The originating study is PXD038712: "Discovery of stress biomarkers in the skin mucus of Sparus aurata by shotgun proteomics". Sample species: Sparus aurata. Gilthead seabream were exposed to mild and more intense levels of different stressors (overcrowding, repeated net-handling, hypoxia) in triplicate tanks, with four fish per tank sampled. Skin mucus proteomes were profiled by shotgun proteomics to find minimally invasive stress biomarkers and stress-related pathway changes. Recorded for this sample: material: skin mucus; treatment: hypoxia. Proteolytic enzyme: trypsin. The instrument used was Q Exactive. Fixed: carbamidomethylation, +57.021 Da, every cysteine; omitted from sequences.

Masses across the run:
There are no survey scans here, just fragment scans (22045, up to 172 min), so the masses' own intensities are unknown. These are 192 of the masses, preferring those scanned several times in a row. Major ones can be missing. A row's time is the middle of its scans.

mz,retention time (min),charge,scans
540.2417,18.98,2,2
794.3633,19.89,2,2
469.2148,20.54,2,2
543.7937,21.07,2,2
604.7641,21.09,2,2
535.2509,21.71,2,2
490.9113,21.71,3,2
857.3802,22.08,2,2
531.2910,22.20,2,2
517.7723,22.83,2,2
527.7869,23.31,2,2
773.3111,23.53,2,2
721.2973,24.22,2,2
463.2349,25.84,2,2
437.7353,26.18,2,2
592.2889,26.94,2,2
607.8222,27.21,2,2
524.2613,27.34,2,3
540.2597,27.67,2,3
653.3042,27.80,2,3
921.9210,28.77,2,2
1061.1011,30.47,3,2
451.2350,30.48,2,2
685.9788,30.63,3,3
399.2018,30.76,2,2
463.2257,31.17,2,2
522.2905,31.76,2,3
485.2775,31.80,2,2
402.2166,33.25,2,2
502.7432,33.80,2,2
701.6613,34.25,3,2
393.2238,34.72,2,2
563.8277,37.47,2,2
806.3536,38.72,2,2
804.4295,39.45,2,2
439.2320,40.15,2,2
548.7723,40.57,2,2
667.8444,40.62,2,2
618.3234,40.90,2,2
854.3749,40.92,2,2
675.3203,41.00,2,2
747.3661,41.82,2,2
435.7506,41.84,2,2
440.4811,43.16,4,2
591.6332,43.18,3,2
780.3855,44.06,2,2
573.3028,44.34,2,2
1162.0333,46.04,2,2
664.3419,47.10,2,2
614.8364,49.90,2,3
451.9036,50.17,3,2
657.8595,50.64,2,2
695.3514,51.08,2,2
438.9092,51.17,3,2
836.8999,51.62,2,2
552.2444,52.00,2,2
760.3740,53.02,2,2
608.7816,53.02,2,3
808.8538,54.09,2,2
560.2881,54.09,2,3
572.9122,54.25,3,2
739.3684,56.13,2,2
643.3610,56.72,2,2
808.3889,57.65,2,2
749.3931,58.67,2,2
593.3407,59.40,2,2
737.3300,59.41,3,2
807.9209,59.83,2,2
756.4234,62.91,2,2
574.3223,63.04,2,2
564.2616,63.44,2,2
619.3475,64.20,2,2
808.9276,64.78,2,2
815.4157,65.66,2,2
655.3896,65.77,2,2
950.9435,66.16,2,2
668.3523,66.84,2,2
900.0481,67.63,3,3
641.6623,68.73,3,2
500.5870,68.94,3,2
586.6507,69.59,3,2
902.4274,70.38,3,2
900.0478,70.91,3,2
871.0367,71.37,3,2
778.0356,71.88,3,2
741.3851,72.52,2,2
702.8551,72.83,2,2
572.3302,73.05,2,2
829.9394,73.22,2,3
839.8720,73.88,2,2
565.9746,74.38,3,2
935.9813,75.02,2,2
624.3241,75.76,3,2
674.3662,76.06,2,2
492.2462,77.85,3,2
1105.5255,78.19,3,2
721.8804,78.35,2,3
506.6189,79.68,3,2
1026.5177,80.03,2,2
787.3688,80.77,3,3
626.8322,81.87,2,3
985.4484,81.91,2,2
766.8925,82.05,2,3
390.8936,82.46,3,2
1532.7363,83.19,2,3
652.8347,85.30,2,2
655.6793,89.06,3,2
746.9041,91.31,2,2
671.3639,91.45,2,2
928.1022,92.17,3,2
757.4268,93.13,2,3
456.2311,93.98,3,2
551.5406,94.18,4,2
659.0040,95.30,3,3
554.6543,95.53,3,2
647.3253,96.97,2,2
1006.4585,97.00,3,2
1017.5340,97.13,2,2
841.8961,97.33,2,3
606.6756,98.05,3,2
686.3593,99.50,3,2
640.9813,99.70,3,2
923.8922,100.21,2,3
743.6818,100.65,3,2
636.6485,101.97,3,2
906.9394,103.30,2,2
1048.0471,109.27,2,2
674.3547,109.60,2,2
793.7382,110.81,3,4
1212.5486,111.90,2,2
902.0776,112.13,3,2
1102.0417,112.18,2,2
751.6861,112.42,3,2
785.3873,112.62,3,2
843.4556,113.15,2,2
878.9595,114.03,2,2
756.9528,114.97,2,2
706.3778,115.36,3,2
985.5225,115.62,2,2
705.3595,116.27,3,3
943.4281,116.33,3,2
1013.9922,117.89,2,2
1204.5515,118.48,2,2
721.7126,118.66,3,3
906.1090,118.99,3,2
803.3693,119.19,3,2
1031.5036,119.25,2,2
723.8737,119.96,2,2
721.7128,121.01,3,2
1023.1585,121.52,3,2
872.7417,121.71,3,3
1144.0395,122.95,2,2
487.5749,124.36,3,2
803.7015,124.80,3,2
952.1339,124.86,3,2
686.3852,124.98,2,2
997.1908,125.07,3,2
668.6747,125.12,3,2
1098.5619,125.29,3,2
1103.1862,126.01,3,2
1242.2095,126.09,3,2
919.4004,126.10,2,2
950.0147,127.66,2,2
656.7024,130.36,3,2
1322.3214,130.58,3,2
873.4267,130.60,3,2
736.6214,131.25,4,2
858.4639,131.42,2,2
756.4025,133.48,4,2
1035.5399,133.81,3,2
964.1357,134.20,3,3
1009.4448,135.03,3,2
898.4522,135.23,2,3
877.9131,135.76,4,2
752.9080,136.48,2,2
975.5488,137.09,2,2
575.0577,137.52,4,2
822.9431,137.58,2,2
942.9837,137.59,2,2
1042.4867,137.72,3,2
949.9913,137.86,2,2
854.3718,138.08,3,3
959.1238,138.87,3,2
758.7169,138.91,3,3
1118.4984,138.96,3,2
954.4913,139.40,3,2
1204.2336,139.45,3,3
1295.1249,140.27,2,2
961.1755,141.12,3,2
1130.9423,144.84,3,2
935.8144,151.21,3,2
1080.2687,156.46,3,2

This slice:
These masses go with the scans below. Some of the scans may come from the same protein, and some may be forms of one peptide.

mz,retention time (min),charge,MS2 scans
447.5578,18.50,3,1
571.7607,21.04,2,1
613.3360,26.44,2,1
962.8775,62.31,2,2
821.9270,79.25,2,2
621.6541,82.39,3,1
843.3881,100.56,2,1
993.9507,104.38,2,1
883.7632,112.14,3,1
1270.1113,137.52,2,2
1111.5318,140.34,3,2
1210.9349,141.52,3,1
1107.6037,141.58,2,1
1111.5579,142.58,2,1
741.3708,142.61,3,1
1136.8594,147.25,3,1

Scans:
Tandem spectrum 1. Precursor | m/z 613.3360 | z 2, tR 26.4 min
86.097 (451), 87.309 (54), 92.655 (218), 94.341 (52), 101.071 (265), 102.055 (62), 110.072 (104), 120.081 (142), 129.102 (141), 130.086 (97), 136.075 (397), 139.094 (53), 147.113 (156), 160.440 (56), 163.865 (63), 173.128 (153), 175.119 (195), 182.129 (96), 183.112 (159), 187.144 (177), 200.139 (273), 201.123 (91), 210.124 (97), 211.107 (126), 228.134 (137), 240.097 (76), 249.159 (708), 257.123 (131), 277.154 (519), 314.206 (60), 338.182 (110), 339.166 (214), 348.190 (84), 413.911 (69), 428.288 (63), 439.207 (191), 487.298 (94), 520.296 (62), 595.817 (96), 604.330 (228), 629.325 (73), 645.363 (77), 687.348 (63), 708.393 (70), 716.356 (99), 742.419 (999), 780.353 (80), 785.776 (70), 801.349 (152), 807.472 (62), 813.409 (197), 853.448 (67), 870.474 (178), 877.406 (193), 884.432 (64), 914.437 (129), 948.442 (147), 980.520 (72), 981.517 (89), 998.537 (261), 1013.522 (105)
Annotated peaks:
y7 742.419
imm(L/I) 86.097
a2 200.139
a1 101.071
y9 998.537
parent-H2O²⁺ 604.330
b3-NH3 339.166
y1 175.119
y8 870.474
b2 228.134
int. QQ 257.123
b2-NH3 211.107
b3-H2O 338.182
b2-H2O 210.124
y4 487.298
y9-NH3 981.517
y6 645.363
y9-H2O 980.520
y8-NH3 853.448
Leading candidate: QVQQPSAAQLR, confident
Protein: Pre-mRNA-splicing regulator WTAP (WTAP, A0A671V481)
Probably co-isolated: YLAPSGPSGTM(ox)K (2+, m/z 612.80): y1 147.113, b2 277.154, b3 348.190, y8 780.353, y9 877.406, y10 948.442

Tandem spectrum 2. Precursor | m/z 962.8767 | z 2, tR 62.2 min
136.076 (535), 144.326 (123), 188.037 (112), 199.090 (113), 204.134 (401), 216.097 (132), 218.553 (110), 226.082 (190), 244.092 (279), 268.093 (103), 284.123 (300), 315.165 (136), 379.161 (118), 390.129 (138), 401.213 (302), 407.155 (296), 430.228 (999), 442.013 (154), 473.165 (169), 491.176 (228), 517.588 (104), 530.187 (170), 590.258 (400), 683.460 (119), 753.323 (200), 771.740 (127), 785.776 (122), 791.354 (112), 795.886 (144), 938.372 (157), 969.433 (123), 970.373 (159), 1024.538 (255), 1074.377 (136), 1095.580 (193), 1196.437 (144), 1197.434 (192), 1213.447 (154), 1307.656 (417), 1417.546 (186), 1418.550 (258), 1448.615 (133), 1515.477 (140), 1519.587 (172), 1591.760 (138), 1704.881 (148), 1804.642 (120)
Annotated peaks:
y4 430.228
imm(Y) 136.076
y2 204.134
y5 590.258
int. PEG 284.123
b3 407.155
b2 244.092
y12 13C 1418.550
b4-NH3 491.176
y6 753.323
y10-NH3 13C 1197.434
b2-H2O 226.082
y12 1417.546
y8 970.373
y10 1213.447
y10-NH3 1196.437
b3-NH3 390.129
y3-H2O 315.165
a2 216.097
a3 379.161
Leading candidate: QDYTGFQDGCYCPEGK, confident
Protein: Mucin-2-like (A0A671WQB2)

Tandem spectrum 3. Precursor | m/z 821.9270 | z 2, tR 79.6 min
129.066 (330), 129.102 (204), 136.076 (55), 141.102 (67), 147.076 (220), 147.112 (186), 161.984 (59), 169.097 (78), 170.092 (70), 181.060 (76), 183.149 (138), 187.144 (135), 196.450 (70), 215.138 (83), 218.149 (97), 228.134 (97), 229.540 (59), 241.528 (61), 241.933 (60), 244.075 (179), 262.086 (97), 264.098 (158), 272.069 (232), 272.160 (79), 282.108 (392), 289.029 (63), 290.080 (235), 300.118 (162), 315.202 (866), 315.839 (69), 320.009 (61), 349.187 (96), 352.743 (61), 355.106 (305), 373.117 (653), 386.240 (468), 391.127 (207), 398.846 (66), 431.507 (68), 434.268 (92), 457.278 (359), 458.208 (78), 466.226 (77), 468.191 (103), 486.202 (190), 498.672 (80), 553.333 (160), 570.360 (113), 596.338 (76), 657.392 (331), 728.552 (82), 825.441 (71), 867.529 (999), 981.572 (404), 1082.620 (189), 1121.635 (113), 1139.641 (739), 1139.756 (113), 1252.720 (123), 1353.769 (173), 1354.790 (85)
Annotated peaks:
y9 867.529
y3 315.202
y12 1139.641
b3-H2O 373.117
y4 386.240
y10 981.572
y5 457.278
y7 657.392
b2 290.080
b2-H2O 272.069
b3 391.127
y1-H2O 129.102
b4-H2O 486.202
y11 1082.620
y1 147.112
y14 1353.769
y6-NH3 553.333
int. TL-CO 187.144
y13 1252.720
y12-H2O 1121.635
y6 570.360
a2 262.086
y2 218.149
y9²⁺ 434.268
int. TL 215.138
int. TLG 272.160
int. AP 169.097
int. AP-CO 141.102
Leading candidate: ECTLGTNPISLAAPAK, confident
Protein: Uncharacterized oxidoreductase YjmC-like (LOC115587339, A0A671UD72)

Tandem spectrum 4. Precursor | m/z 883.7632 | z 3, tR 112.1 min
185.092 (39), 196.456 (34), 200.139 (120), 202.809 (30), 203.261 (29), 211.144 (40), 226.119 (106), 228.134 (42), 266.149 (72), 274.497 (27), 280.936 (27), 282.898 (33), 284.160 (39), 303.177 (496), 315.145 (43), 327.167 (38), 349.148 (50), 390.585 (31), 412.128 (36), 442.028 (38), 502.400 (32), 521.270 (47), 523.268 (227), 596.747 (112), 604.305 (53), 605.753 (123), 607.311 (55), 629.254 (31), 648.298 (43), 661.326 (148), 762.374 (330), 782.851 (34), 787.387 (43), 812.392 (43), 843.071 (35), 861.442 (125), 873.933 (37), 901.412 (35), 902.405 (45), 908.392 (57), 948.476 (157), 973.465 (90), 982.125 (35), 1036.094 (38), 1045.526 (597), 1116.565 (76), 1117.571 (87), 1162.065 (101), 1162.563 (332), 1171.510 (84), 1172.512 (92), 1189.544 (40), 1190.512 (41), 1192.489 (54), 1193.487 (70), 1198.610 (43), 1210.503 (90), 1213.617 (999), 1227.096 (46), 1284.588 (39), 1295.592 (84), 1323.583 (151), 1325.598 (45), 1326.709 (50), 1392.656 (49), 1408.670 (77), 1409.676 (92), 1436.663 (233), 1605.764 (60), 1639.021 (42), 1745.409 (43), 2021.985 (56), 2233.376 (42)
Annotated peaks:
y13 1213.617
y11 1045.526
y3 303.177
y8 762.374
b13 1436.663
y11²⁺ 523.268
y10 948.476
b12 1323.583
y7 661.326
y9 861.442
int. PQ 226.119
y23²⁺ 1162.065
a13 13C 1409.676
b11 1210.503
y12 13C 1117.571
a12 1295.592
a13 1408.670
y12 1116.565
int. PAP 266.149
b11-H2O 13C 1193.487
y13²⁺ 607.311
b11-H2O 1192.489
y6 604.305
y14 1326.709
int. LP 211.144
int. PSV 284.160
int. PS 185.092
b3 327.167
b8 901.412
Leading candidate: TPQPSQFDAESILPAPSVTGSVDGAR, carrying a sodium ion in place of a proton (+21.982 Da) at an undetermined site, probable
Protein: Caveolae associated protein 2a (CAVIN2, A0A671W2Q9)

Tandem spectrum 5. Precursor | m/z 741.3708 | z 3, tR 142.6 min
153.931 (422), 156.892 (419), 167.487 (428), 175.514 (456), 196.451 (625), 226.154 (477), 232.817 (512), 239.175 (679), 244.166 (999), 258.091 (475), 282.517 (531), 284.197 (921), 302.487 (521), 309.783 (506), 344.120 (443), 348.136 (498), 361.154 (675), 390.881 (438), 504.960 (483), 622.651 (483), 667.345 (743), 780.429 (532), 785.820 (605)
Annotated peaks:
y2 244.166
b3 284.197
y5 667.345
int. LSC 361.154
y6 780.429
y2-H2O 226.154
Leading candidate: GLLLSCIADQNPCIFFEPK, possible
Protein: 2-oxoisovalerate dehydrogenase subunit beta, mitochondrial (BCKDHB, A0A671WER6), if the peptide is right

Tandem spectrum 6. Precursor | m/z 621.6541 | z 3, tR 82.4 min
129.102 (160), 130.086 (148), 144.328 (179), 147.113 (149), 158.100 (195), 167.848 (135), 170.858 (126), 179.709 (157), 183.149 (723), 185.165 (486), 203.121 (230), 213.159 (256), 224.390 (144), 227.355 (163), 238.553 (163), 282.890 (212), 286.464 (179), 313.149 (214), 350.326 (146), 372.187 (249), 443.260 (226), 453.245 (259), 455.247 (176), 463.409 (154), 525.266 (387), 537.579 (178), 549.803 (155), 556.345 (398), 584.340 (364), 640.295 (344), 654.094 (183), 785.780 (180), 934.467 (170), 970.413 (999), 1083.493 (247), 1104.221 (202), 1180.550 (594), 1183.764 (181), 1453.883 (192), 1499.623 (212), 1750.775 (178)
Annotated peaks:
y10 970.413
y12 1180.550
a2 185.165
a7 556.345
y5 525.266
b7 584.340
y6 640.295
b6-H2O 453.245
b2 213.159
y11 1083.493
y1-H2O 129.102
y1 147.113
y1-NH3 130.086
Leading candidate: VLSGGGLVPIGGSEDTGGYK, probable
Protein: Uncharacterized oxidoreductase YjmC-like (LOC115587339, A0A671UD72)

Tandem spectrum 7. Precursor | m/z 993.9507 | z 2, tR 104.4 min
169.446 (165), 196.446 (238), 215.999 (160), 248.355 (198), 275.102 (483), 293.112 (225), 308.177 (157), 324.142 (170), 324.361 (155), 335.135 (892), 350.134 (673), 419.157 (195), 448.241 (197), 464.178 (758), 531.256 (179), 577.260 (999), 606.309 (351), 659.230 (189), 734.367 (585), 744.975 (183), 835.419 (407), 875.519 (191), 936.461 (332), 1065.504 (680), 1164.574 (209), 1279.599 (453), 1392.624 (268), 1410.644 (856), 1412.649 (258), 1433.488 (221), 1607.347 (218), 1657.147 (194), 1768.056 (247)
Annotated peaks:
b5 577.260
int. YGN 335.135
y14 1410.644
b4 464.178
y11 1065.504
b3 350.134
y8 734.367
b2-H2O 275.102
y13 1279.599
y9 835.419
y6 606.309
y10 936.461
y14-H2O 1392.624
b2 293.112
y12 1164.574
y4 448.241
Leading candidate: (ac)-SYGNIMDVETTGASAETAK, confident
Protein: Lysozyme g (lys, B2RFG5)

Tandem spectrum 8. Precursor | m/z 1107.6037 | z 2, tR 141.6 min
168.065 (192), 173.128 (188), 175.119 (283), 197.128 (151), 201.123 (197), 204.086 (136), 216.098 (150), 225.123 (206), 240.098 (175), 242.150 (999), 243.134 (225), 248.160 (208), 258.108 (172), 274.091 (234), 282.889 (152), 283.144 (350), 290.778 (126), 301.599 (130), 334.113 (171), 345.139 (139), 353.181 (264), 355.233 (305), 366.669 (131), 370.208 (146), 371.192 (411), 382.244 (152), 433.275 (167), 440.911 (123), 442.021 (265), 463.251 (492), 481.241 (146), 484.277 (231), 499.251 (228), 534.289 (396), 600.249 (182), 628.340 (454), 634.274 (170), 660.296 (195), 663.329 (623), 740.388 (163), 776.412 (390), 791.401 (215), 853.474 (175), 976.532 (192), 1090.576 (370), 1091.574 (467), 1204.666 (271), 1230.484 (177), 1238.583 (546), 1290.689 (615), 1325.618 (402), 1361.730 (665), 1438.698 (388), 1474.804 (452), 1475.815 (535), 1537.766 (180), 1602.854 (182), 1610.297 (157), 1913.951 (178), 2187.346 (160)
Annotated peaks:
b2 242.150
y13 1361.730
y6 663.329
y12 1290.689
y14 13C 1475.815
y4 463.251
y10 13C 1091.574
y14 1474.804
int. QLE 371.192
y5 534.289
y7 776.412
y10 1090.576
b3 355.233
int. QLE-H2O 353.181
b4 484.277
int. QLEQ 499.251
int. LE 243.134
y2 248.160
b2-NH3 225.123
int. SI 201.123
y9 976.532
int. SI-CO 173.128
y15 1602.854
int. EQ-H2O 240.098
b7 853.474
int. EQ 258.108
b6 740.388
int. SQ 216.098
int. QQL 370.208
Leading candidate: IQLEQQLASINSLLEASQTK, confident
Protein: Ribosome binding protein 1a (RRBP1, A0A671YV38)

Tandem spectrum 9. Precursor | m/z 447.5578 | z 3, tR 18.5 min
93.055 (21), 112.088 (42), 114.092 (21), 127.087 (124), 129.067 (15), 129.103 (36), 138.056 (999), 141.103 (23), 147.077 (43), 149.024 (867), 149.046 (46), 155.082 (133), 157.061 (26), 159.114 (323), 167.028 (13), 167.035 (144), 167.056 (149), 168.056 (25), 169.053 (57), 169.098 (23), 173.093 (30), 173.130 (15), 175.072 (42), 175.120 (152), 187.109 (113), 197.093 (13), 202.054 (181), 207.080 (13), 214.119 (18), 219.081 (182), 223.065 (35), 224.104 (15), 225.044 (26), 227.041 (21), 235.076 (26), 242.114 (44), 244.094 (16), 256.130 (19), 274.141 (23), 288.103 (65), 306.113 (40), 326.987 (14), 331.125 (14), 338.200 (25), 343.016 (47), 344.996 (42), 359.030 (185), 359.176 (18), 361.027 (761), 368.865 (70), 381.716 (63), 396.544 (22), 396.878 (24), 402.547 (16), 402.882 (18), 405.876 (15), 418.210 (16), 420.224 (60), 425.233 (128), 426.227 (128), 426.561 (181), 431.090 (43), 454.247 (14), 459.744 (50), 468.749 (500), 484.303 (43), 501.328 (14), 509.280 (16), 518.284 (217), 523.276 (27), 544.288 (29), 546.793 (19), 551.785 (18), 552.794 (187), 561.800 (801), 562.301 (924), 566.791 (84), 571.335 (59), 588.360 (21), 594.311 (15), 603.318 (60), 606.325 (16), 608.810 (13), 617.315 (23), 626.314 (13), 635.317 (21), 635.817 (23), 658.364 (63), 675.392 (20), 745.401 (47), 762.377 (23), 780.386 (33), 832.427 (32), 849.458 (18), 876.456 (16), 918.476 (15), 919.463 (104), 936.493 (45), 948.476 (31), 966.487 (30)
Annotated peaks:
y11²⁺ 13C 562.301
y11²⁺ 561.800
y9²⁺ 468.749
y10²⁺ 518.284
y11-H2O²⁺ 552.794
b2 219.081
parent-CH4SO³⁺ 13C 426.561
y1 175.120
b2-CH4SO 155.082
parent-CH4SO³⁺ 426.227
y8²⁺ 425.233
y9-NH3 919.463
b3-H2O 288.103
y6-NH3 658.364
y7²⁺ 381.716
y12-CH4SO²⁺ 603.318
y5-NH3 571.335
y9-H2O²⁺ 459.744
y7-NH3 745.401
y9 936.493
b3-CH4SO 242.114
y4-NH3 484.303
imm(R-NH3) 112.088
b3 306.113
y8-NH3 832.427
y6²⁺ 338.200
y12²⁺ 13C 635.817
int. SVS 274.141
y5 588.360
y12²⁺ 635.317
y6 675.392
int. SVS-H2O 256.130
y8 849.458
y10-H2O²⁺ 509.280
y9-H2O 918.476
y4 501.328
y12-H2O²⁺ 626.314
Leading candidate: AM(ox)SVSSSSSGIRR, confident
Protein: Keratin 4 (LOC115583917, A0A671XAX9) (or a close relative)

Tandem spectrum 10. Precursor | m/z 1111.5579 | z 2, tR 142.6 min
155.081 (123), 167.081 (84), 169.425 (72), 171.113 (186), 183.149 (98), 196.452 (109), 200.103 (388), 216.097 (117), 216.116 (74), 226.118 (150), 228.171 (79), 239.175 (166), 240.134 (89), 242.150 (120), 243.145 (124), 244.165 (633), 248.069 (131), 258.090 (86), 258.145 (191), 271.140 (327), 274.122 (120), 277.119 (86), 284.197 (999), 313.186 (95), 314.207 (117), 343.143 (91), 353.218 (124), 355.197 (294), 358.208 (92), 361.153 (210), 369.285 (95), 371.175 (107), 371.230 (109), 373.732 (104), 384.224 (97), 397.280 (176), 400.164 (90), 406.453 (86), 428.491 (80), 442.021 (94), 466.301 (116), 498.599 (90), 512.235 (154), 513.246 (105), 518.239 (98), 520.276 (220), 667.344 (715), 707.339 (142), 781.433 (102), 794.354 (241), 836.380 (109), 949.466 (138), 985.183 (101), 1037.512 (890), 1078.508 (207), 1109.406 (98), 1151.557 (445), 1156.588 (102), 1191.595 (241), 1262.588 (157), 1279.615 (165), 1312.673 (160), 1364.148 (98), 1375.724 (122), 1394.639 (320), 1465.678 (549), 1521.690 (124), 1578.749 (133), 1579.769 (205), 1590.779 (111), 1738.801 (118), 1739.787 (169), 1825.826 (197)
Annotated peaks:
b3 284.197
y8 1037.512
y5 667.344
y2 244.165
y12 1465.678
y9 1151.557
y11 1394.639
y3-H2O 355.197
int. PCIFFE 794.354
y4 520.276
int. LSC 361.153
y15 1825.826
b2 171.113
b4 397.280
y10 1279.615
y10-NH3 1262.588
y13 1578.749
int. SC 248.069
int. CI 274.122
y14 1738.801
int. LLS 314.207
b5-H2O 466.301
int. PCI 371.175
int. PCIF 518.239
a4 369.285
int. LSC-H2O 343.143
int. PC 258.090
int. FE 277.119
Leading candidate: GLLLSCIADQNPCIFFEPK, confident
Protein: 2-oxoisovalerate dehydrogenase subunit beta, mitochondrial (BCKDHB, A0A671WER6)

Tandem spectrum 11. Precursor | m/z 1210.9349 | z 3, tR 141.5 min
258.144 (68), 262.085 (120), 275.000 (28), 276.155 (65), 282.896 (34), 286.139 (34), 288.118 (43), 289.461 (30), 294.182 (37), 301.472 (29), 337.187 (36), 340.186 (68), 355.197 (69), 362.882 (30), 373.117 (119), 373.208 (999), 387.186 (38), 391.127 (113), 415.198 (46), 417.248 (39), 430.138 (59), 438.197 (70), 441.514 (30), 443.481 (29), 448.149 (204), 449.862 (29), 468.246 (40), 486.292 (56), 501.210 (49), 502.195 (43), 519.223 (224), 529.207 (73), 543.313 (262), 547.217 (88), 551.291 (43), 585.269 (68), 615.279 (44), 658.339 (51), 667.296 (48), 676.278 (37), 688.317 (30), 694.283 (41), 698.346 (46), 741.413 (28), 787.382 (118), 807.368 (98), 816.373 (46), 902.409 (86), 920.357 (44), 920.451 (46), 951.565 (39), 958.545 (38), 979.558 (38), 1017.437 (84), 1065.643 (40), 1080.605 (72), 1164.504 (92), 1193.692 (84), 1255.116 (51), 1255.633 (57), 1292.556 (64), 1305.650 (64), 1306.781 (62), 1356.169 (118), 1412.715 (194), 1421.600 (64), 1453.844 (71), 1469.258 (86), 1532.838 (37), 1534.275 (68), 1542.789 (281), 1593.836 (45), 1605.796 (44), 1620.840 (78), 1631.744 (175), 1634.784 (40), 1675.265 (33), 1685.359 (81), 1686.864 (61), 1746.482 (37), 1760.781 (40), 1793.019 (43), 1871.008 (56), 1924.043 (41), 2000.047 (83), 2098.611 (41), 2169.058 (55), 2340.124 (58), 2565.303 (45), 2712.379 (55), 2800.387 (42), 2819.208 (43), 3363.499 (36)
Annotated peaks:
y3 373.208
y27²⁺ 1542.789
y5 543.313
a5 519.223
b4 448.149
y25²⁺ 1412.715
y14 1631.744
b2 262.085
b3-H2O 373.117
y7 787.382
y24²⁺ 1356.169
b3 391.127
b7 807.368
y10 1164.504
b5 547.217
y26²⁺ 1469.258
y8 902.409
y9 1017.437
b18 2000.047
y30²⁺ 1685.359
y29²⁺ 1620.840
b5-H2O 529.207
y3-H2O 355.197
y2-H2O 258.144
int. EPL 340.186
y27-NH3²⁺ 1534.275
y2 276.155
y11 1292.556
y23²⁺ 1305.650
y12 1421.600
b4-H2O 430.138
y4 486.292
b17 1871.008
y19 2169.058
y6 658.339
y22²⁺ 1255.116
b8 920.451
y14²⁺ 816.373
int. TEG 288.118
b6 694.283
y15 1760.781
int. PLEQ 468.246
int. GVFL 417.248
int. TEGV 387.186
b6-H2O 676.278
int. EGV 286.139
Leading candidate: CTEGVFLLTTSPRPVLVEPLEQFDDEDGLPEK, confident
Protein: Splicing factor proline/glutamine-rich (sfpq, A0A671YVS8)

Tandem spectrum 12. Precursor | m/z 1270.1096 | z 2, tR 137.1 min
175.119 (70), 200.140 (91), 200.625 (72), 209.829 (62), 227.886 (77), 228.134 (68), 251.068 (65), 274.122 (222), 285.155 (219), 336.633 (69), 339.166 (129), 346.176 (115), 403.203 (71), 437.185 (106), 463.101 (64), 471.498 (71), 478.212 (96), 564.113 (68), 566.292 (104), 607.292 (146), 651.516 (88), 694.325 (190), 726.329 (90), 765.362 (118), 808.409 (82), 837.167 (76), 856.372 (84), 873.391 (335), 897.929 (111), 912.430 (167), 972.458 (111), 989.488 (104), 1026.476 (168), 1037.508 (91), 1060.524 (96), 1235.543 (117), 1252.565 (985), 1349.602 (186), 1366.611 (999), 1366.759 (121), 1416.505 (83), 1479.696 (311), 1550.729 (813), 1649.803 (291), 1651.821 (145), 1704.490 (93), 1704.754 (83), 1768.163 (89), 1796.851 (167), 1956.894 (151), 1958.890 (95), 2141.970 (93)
Annotated peaks:
y12 1366.611
y11 1252.565
y14 1550.729
b8-NH3 873.391
y13 1479.696
y15 1649.803
b3 285.155
y6 694.325
y9 1026.476
y8 912.430
y16 1796.851
y17 1956.894
y5 607.292
y7 765.362
y11-NH3 1235.543
b9-NH3 972.458
b9 989.488
b6-NH3 566.292
int. CFVA 478.212
b10 1060.524
y19 2141.970
int. NL-CO 200.140
b7-NH3 726.329
y3 403.203
y1 175.119
int. NL 228.134
Leading candidate: VANLGQCFVAINPENFASGFNNR, confident
Protein: Uncharacterized oxidoreductase YjmC-like (LOC115587339, A0A671UD72)

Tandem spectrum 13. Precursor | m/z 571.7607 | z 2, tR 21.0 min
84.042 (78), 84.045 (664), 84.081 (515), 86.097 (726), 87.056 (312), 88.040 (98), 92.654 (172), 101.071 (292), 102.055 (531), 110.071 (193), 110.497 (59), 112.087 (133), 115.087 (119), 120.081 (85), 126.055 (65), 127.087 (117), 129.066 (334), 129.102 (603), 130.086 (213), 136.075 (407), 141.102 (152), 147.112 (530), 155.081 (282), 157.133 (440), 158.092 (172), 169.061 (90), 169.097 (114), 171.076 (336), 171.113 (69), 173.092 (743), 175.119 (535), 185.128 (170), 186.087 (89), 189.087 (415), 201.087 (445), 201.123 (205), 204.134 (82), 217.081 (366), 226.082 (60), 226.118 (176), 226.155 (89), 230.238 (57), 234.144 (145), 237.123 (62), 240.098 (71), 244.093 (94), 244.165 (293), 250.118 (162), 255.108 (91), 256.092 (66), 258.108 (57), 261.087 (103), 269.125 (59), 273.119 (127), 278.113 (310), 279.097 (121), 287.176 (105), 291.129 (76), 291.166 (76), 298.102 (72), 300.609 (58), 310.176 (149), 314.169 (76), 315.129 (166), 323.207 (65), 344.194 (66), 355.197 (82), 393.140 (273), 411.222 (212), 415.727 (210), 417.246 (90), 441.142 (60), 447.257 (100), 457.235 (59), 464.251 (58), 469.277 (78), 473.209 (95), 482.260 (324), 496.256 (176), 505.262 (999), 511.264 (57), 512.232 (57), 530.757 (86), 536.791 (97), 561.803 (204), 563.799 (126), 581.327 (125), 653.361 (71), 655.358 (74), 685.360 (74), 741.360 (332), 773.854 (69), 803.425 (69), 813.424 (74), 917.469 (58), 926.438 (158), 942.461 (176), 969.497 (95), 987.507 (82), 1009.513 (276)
Annotated peaks:
imm(Q-NH3) 84.045
y1-H2O 129.102
y1 147.112
imm(K-NH3) 84.081
a2 189.087
imm(Y) 136.075
b2 217.081
y6 741.360
y4 482.260
imm(Q) 101.071
y1-NH3 130.086
y3 411.222
y8 926.438
y2 310.176
y5 581.327
imm(D) 88.040
y5²⁺ 291.166
b3-H2O 256.092
y4-H2O 464.251
y9-H2O²⁺ 512.232
Leading candidate: TDGQCVATYK, confident
Protein: Aminoacyl tRNA synthetase complex interacting multifunctional protein 1a (AIMP1, A0A671WZG6)

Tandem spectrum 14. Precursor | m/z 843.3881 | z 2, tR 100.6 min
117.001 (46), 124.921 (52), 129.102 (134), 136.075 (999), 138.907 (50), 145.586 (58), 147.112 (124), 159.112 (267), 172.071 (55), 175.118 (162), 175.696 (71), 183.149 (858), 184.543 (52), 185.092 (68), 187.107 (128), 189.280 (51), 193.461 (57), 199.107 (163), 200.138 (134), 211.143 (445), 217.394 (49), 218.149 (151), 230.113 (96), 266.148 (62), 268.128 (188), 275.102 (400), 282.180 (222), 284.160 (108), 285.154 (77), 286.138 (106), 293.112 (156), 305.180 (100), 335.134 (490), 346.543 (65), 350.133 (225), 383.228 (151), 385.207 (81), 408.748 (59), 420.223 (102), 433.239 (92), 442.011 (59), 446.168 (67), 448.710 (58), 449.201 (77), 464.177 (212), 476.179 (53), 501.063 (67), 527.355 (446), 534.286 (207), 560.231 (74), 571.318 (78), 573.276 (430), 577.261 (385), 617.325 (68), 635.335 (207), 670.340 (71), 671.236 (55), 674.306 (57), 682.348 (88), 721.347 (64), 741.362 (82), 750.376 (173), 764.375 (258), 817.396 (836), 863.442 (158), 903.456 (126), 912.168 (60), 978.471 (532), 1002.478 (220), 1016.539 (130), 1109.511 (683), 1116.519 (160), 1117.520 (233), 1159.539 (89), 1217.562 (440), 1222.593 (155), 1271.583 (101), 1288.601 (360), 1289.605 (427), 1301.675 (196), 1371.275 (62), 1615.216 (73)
Annotated peaks:
imm(Y) 136.075
y11 1109.511
y10 978.471
int. YGN 335.134
b2-H2O 275.102
b5 577.261
y8 764.375
b3 350.133
b4 464.177
y6 534.286
y7 635.335
y9 863.442
b2 293.112
y12 1222.593
y2 218.149
y2-H2O 200.138
y1-H2O 129.102
y1 147.112
y3 305.180
int. TGA 230.113
y5 433.239
int. GNI 285.154
b5-NH3 560.231
y7-H2O 617.325
b4-H2O 446.168
Leading candidate: (ac)-SYGNIMDVETTGASAK, confident
Protein: a variant or close relative of Lysozyme g (lys, B2RFG5)
Probably co-isolated: SVPIATNGQPFPWDR (2+, m/z 842.93): y1 175.118, b2 187.107, b3 284.160, y4 573.276, y6 817.396, y8 1002.478, y9 1116.519, y10 1217.562, y11 1288.601

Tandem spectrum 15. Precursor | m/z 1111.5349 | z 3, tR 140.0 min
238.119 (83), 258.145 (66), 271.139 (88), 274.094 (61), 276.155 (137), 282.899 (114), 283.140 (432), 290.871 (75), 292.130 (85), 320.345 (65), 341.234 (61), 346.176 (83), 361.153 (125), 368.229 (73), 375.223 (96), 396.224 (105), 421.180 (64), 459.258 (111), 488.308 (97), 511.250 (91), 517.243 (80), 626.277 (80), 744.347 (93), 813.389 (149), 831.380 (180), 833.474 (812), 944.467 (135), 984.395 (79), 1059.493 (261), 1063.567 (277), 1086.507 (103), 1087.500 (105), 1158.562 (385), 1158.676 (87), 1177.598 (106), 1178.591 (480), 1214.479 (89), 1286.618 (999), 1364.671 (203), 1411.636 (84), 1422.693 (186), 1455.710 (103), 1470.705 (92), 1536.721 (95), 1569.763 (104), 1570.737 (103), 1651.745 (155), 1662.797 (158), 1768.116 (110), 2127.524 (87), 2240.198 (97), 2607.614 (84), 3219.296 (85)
Annotated peaks:
b11 1286.618
y7 833.474
y10 1178.591
int. PAN 283.140
b10 1158.562
y9 1063.567
b9 1059.493
y11 1364.671
b7 831.380
y14 1651.745
y2 276.155
b8 944.467
b3 361.153
int. PFTL 459.258
int. VQPA 396.224
y4 488.308
y3 375.223
y13 1536.721
int. PANID 511.250
int. PFT 346.176
int. PANIDD 626.277
y2-H2O 258.145
Leading candidate: TVCIYGHLDVQPANIDDGWDTEPFTLVEK, confident
Protein: Cytosolic non-specific dipeptidase (CNDP2, A0A671W6L7)

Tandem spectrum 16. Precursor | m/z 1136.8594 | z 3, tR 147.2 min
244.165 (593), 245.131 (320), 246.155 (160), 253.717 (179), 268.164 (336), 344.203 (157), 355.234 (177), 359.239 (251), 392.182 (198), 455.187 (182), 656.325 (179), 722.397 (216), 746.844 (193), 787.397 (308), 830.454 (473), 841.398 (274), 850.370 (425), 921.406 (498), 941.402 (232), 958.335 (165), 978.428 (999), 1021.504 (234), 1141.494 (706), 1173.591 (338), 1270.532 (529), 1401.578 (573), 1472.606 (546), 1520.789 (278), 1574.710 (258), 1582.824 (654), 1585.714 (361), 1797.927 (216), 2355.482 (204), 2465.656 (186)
Annotated peaks:
y9 978.428
y10 1141.494
y12 1401.578
y13 1472.606
y11 1270.532
y8 921.406
y7 850.370
b2 245.131
b17²⁺ 841.398
y3 359.239
b7 722.397
y2 246.155
Leading candidate: MLGAHIVGTGAGEMINEAALAMEYGASCEDIAR, probable
Protein: Dihydrolipoyl dehydrogenase (DLD, A0A671UEK6)

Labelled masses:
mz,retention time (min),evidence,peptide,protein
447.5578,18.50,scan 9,AM(ox)SVSSSSSGIRR,Keratin 4 (A0A671XAX9) (or a close relative)
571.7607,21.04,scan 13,TDGQCVATYK,AIMP1
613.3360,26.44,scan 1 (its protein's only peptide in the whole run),QVQQPSAAQLR,WTAP (rests on one peptide)
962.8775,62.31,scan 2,QDYTGFQDGCYCPEGK,Mucin-2-like (A0A671WQB2)
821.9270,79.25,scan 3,ECTLGTNPISLAAPAK,Uncharacterized oxidoreductase YjmC-like (A0A671UD72)
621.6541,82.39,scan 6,VLSGGGLVPIGGSEDTGGYK,Uncharacterized oxidoreductase YjmC-like (A0A671UD72)
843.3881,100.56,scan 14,(ac)-SYGNIMDVETTGASAK,a variant or close relative of lys
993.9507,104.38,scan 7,(ac)-SYGNIMDVETTGASAETAK,lys
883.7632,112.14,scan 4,TPQPSQFDAESILPAPSVTGSVDGAR + a sodium ion in place of a proton (+21.982 Da) (site open),CAVIN2
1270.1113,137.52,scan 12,VANLGQCFVAINPENFASGFNNR,Uncharacterized oxidoreductase YjmC-like (A0A671UD72)
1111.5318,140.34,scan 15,TVCIYGHLDVQPANIDDGWDTEPFTLVEK,CNDP2
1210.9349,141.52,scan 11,CTEGVFLLTTSPRPVLVEPLEQFDDEDGLPEK,sfpq
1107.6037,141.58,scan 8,IQLEQQLASINSLLEASQTK,RRBP1
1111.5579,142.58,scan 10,GLLLSCIADQNPCIFFEPK,BCKDHB
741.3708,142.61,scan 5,GLLLSCIADQNPCIFFEPK (uncertain),"BCKDHB, if the peptide is right"
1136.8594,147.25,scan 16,MLGAHIVGTGAGEMINEAALAMEYGASCEDIAR,DLD

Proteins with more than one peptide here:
- Scans 3, 6 and 12: 3 peptides of Uncharacterized oxidoreductase YjmC-like (LOC115587339, A0A671UD72). These scans cover residues 154-169, 217-236 and 269-291 of its 362 residues.
- Scans 7 and 14: 2 peptides of Lysozyme g (lys, B2RFG5) or of its close relatives.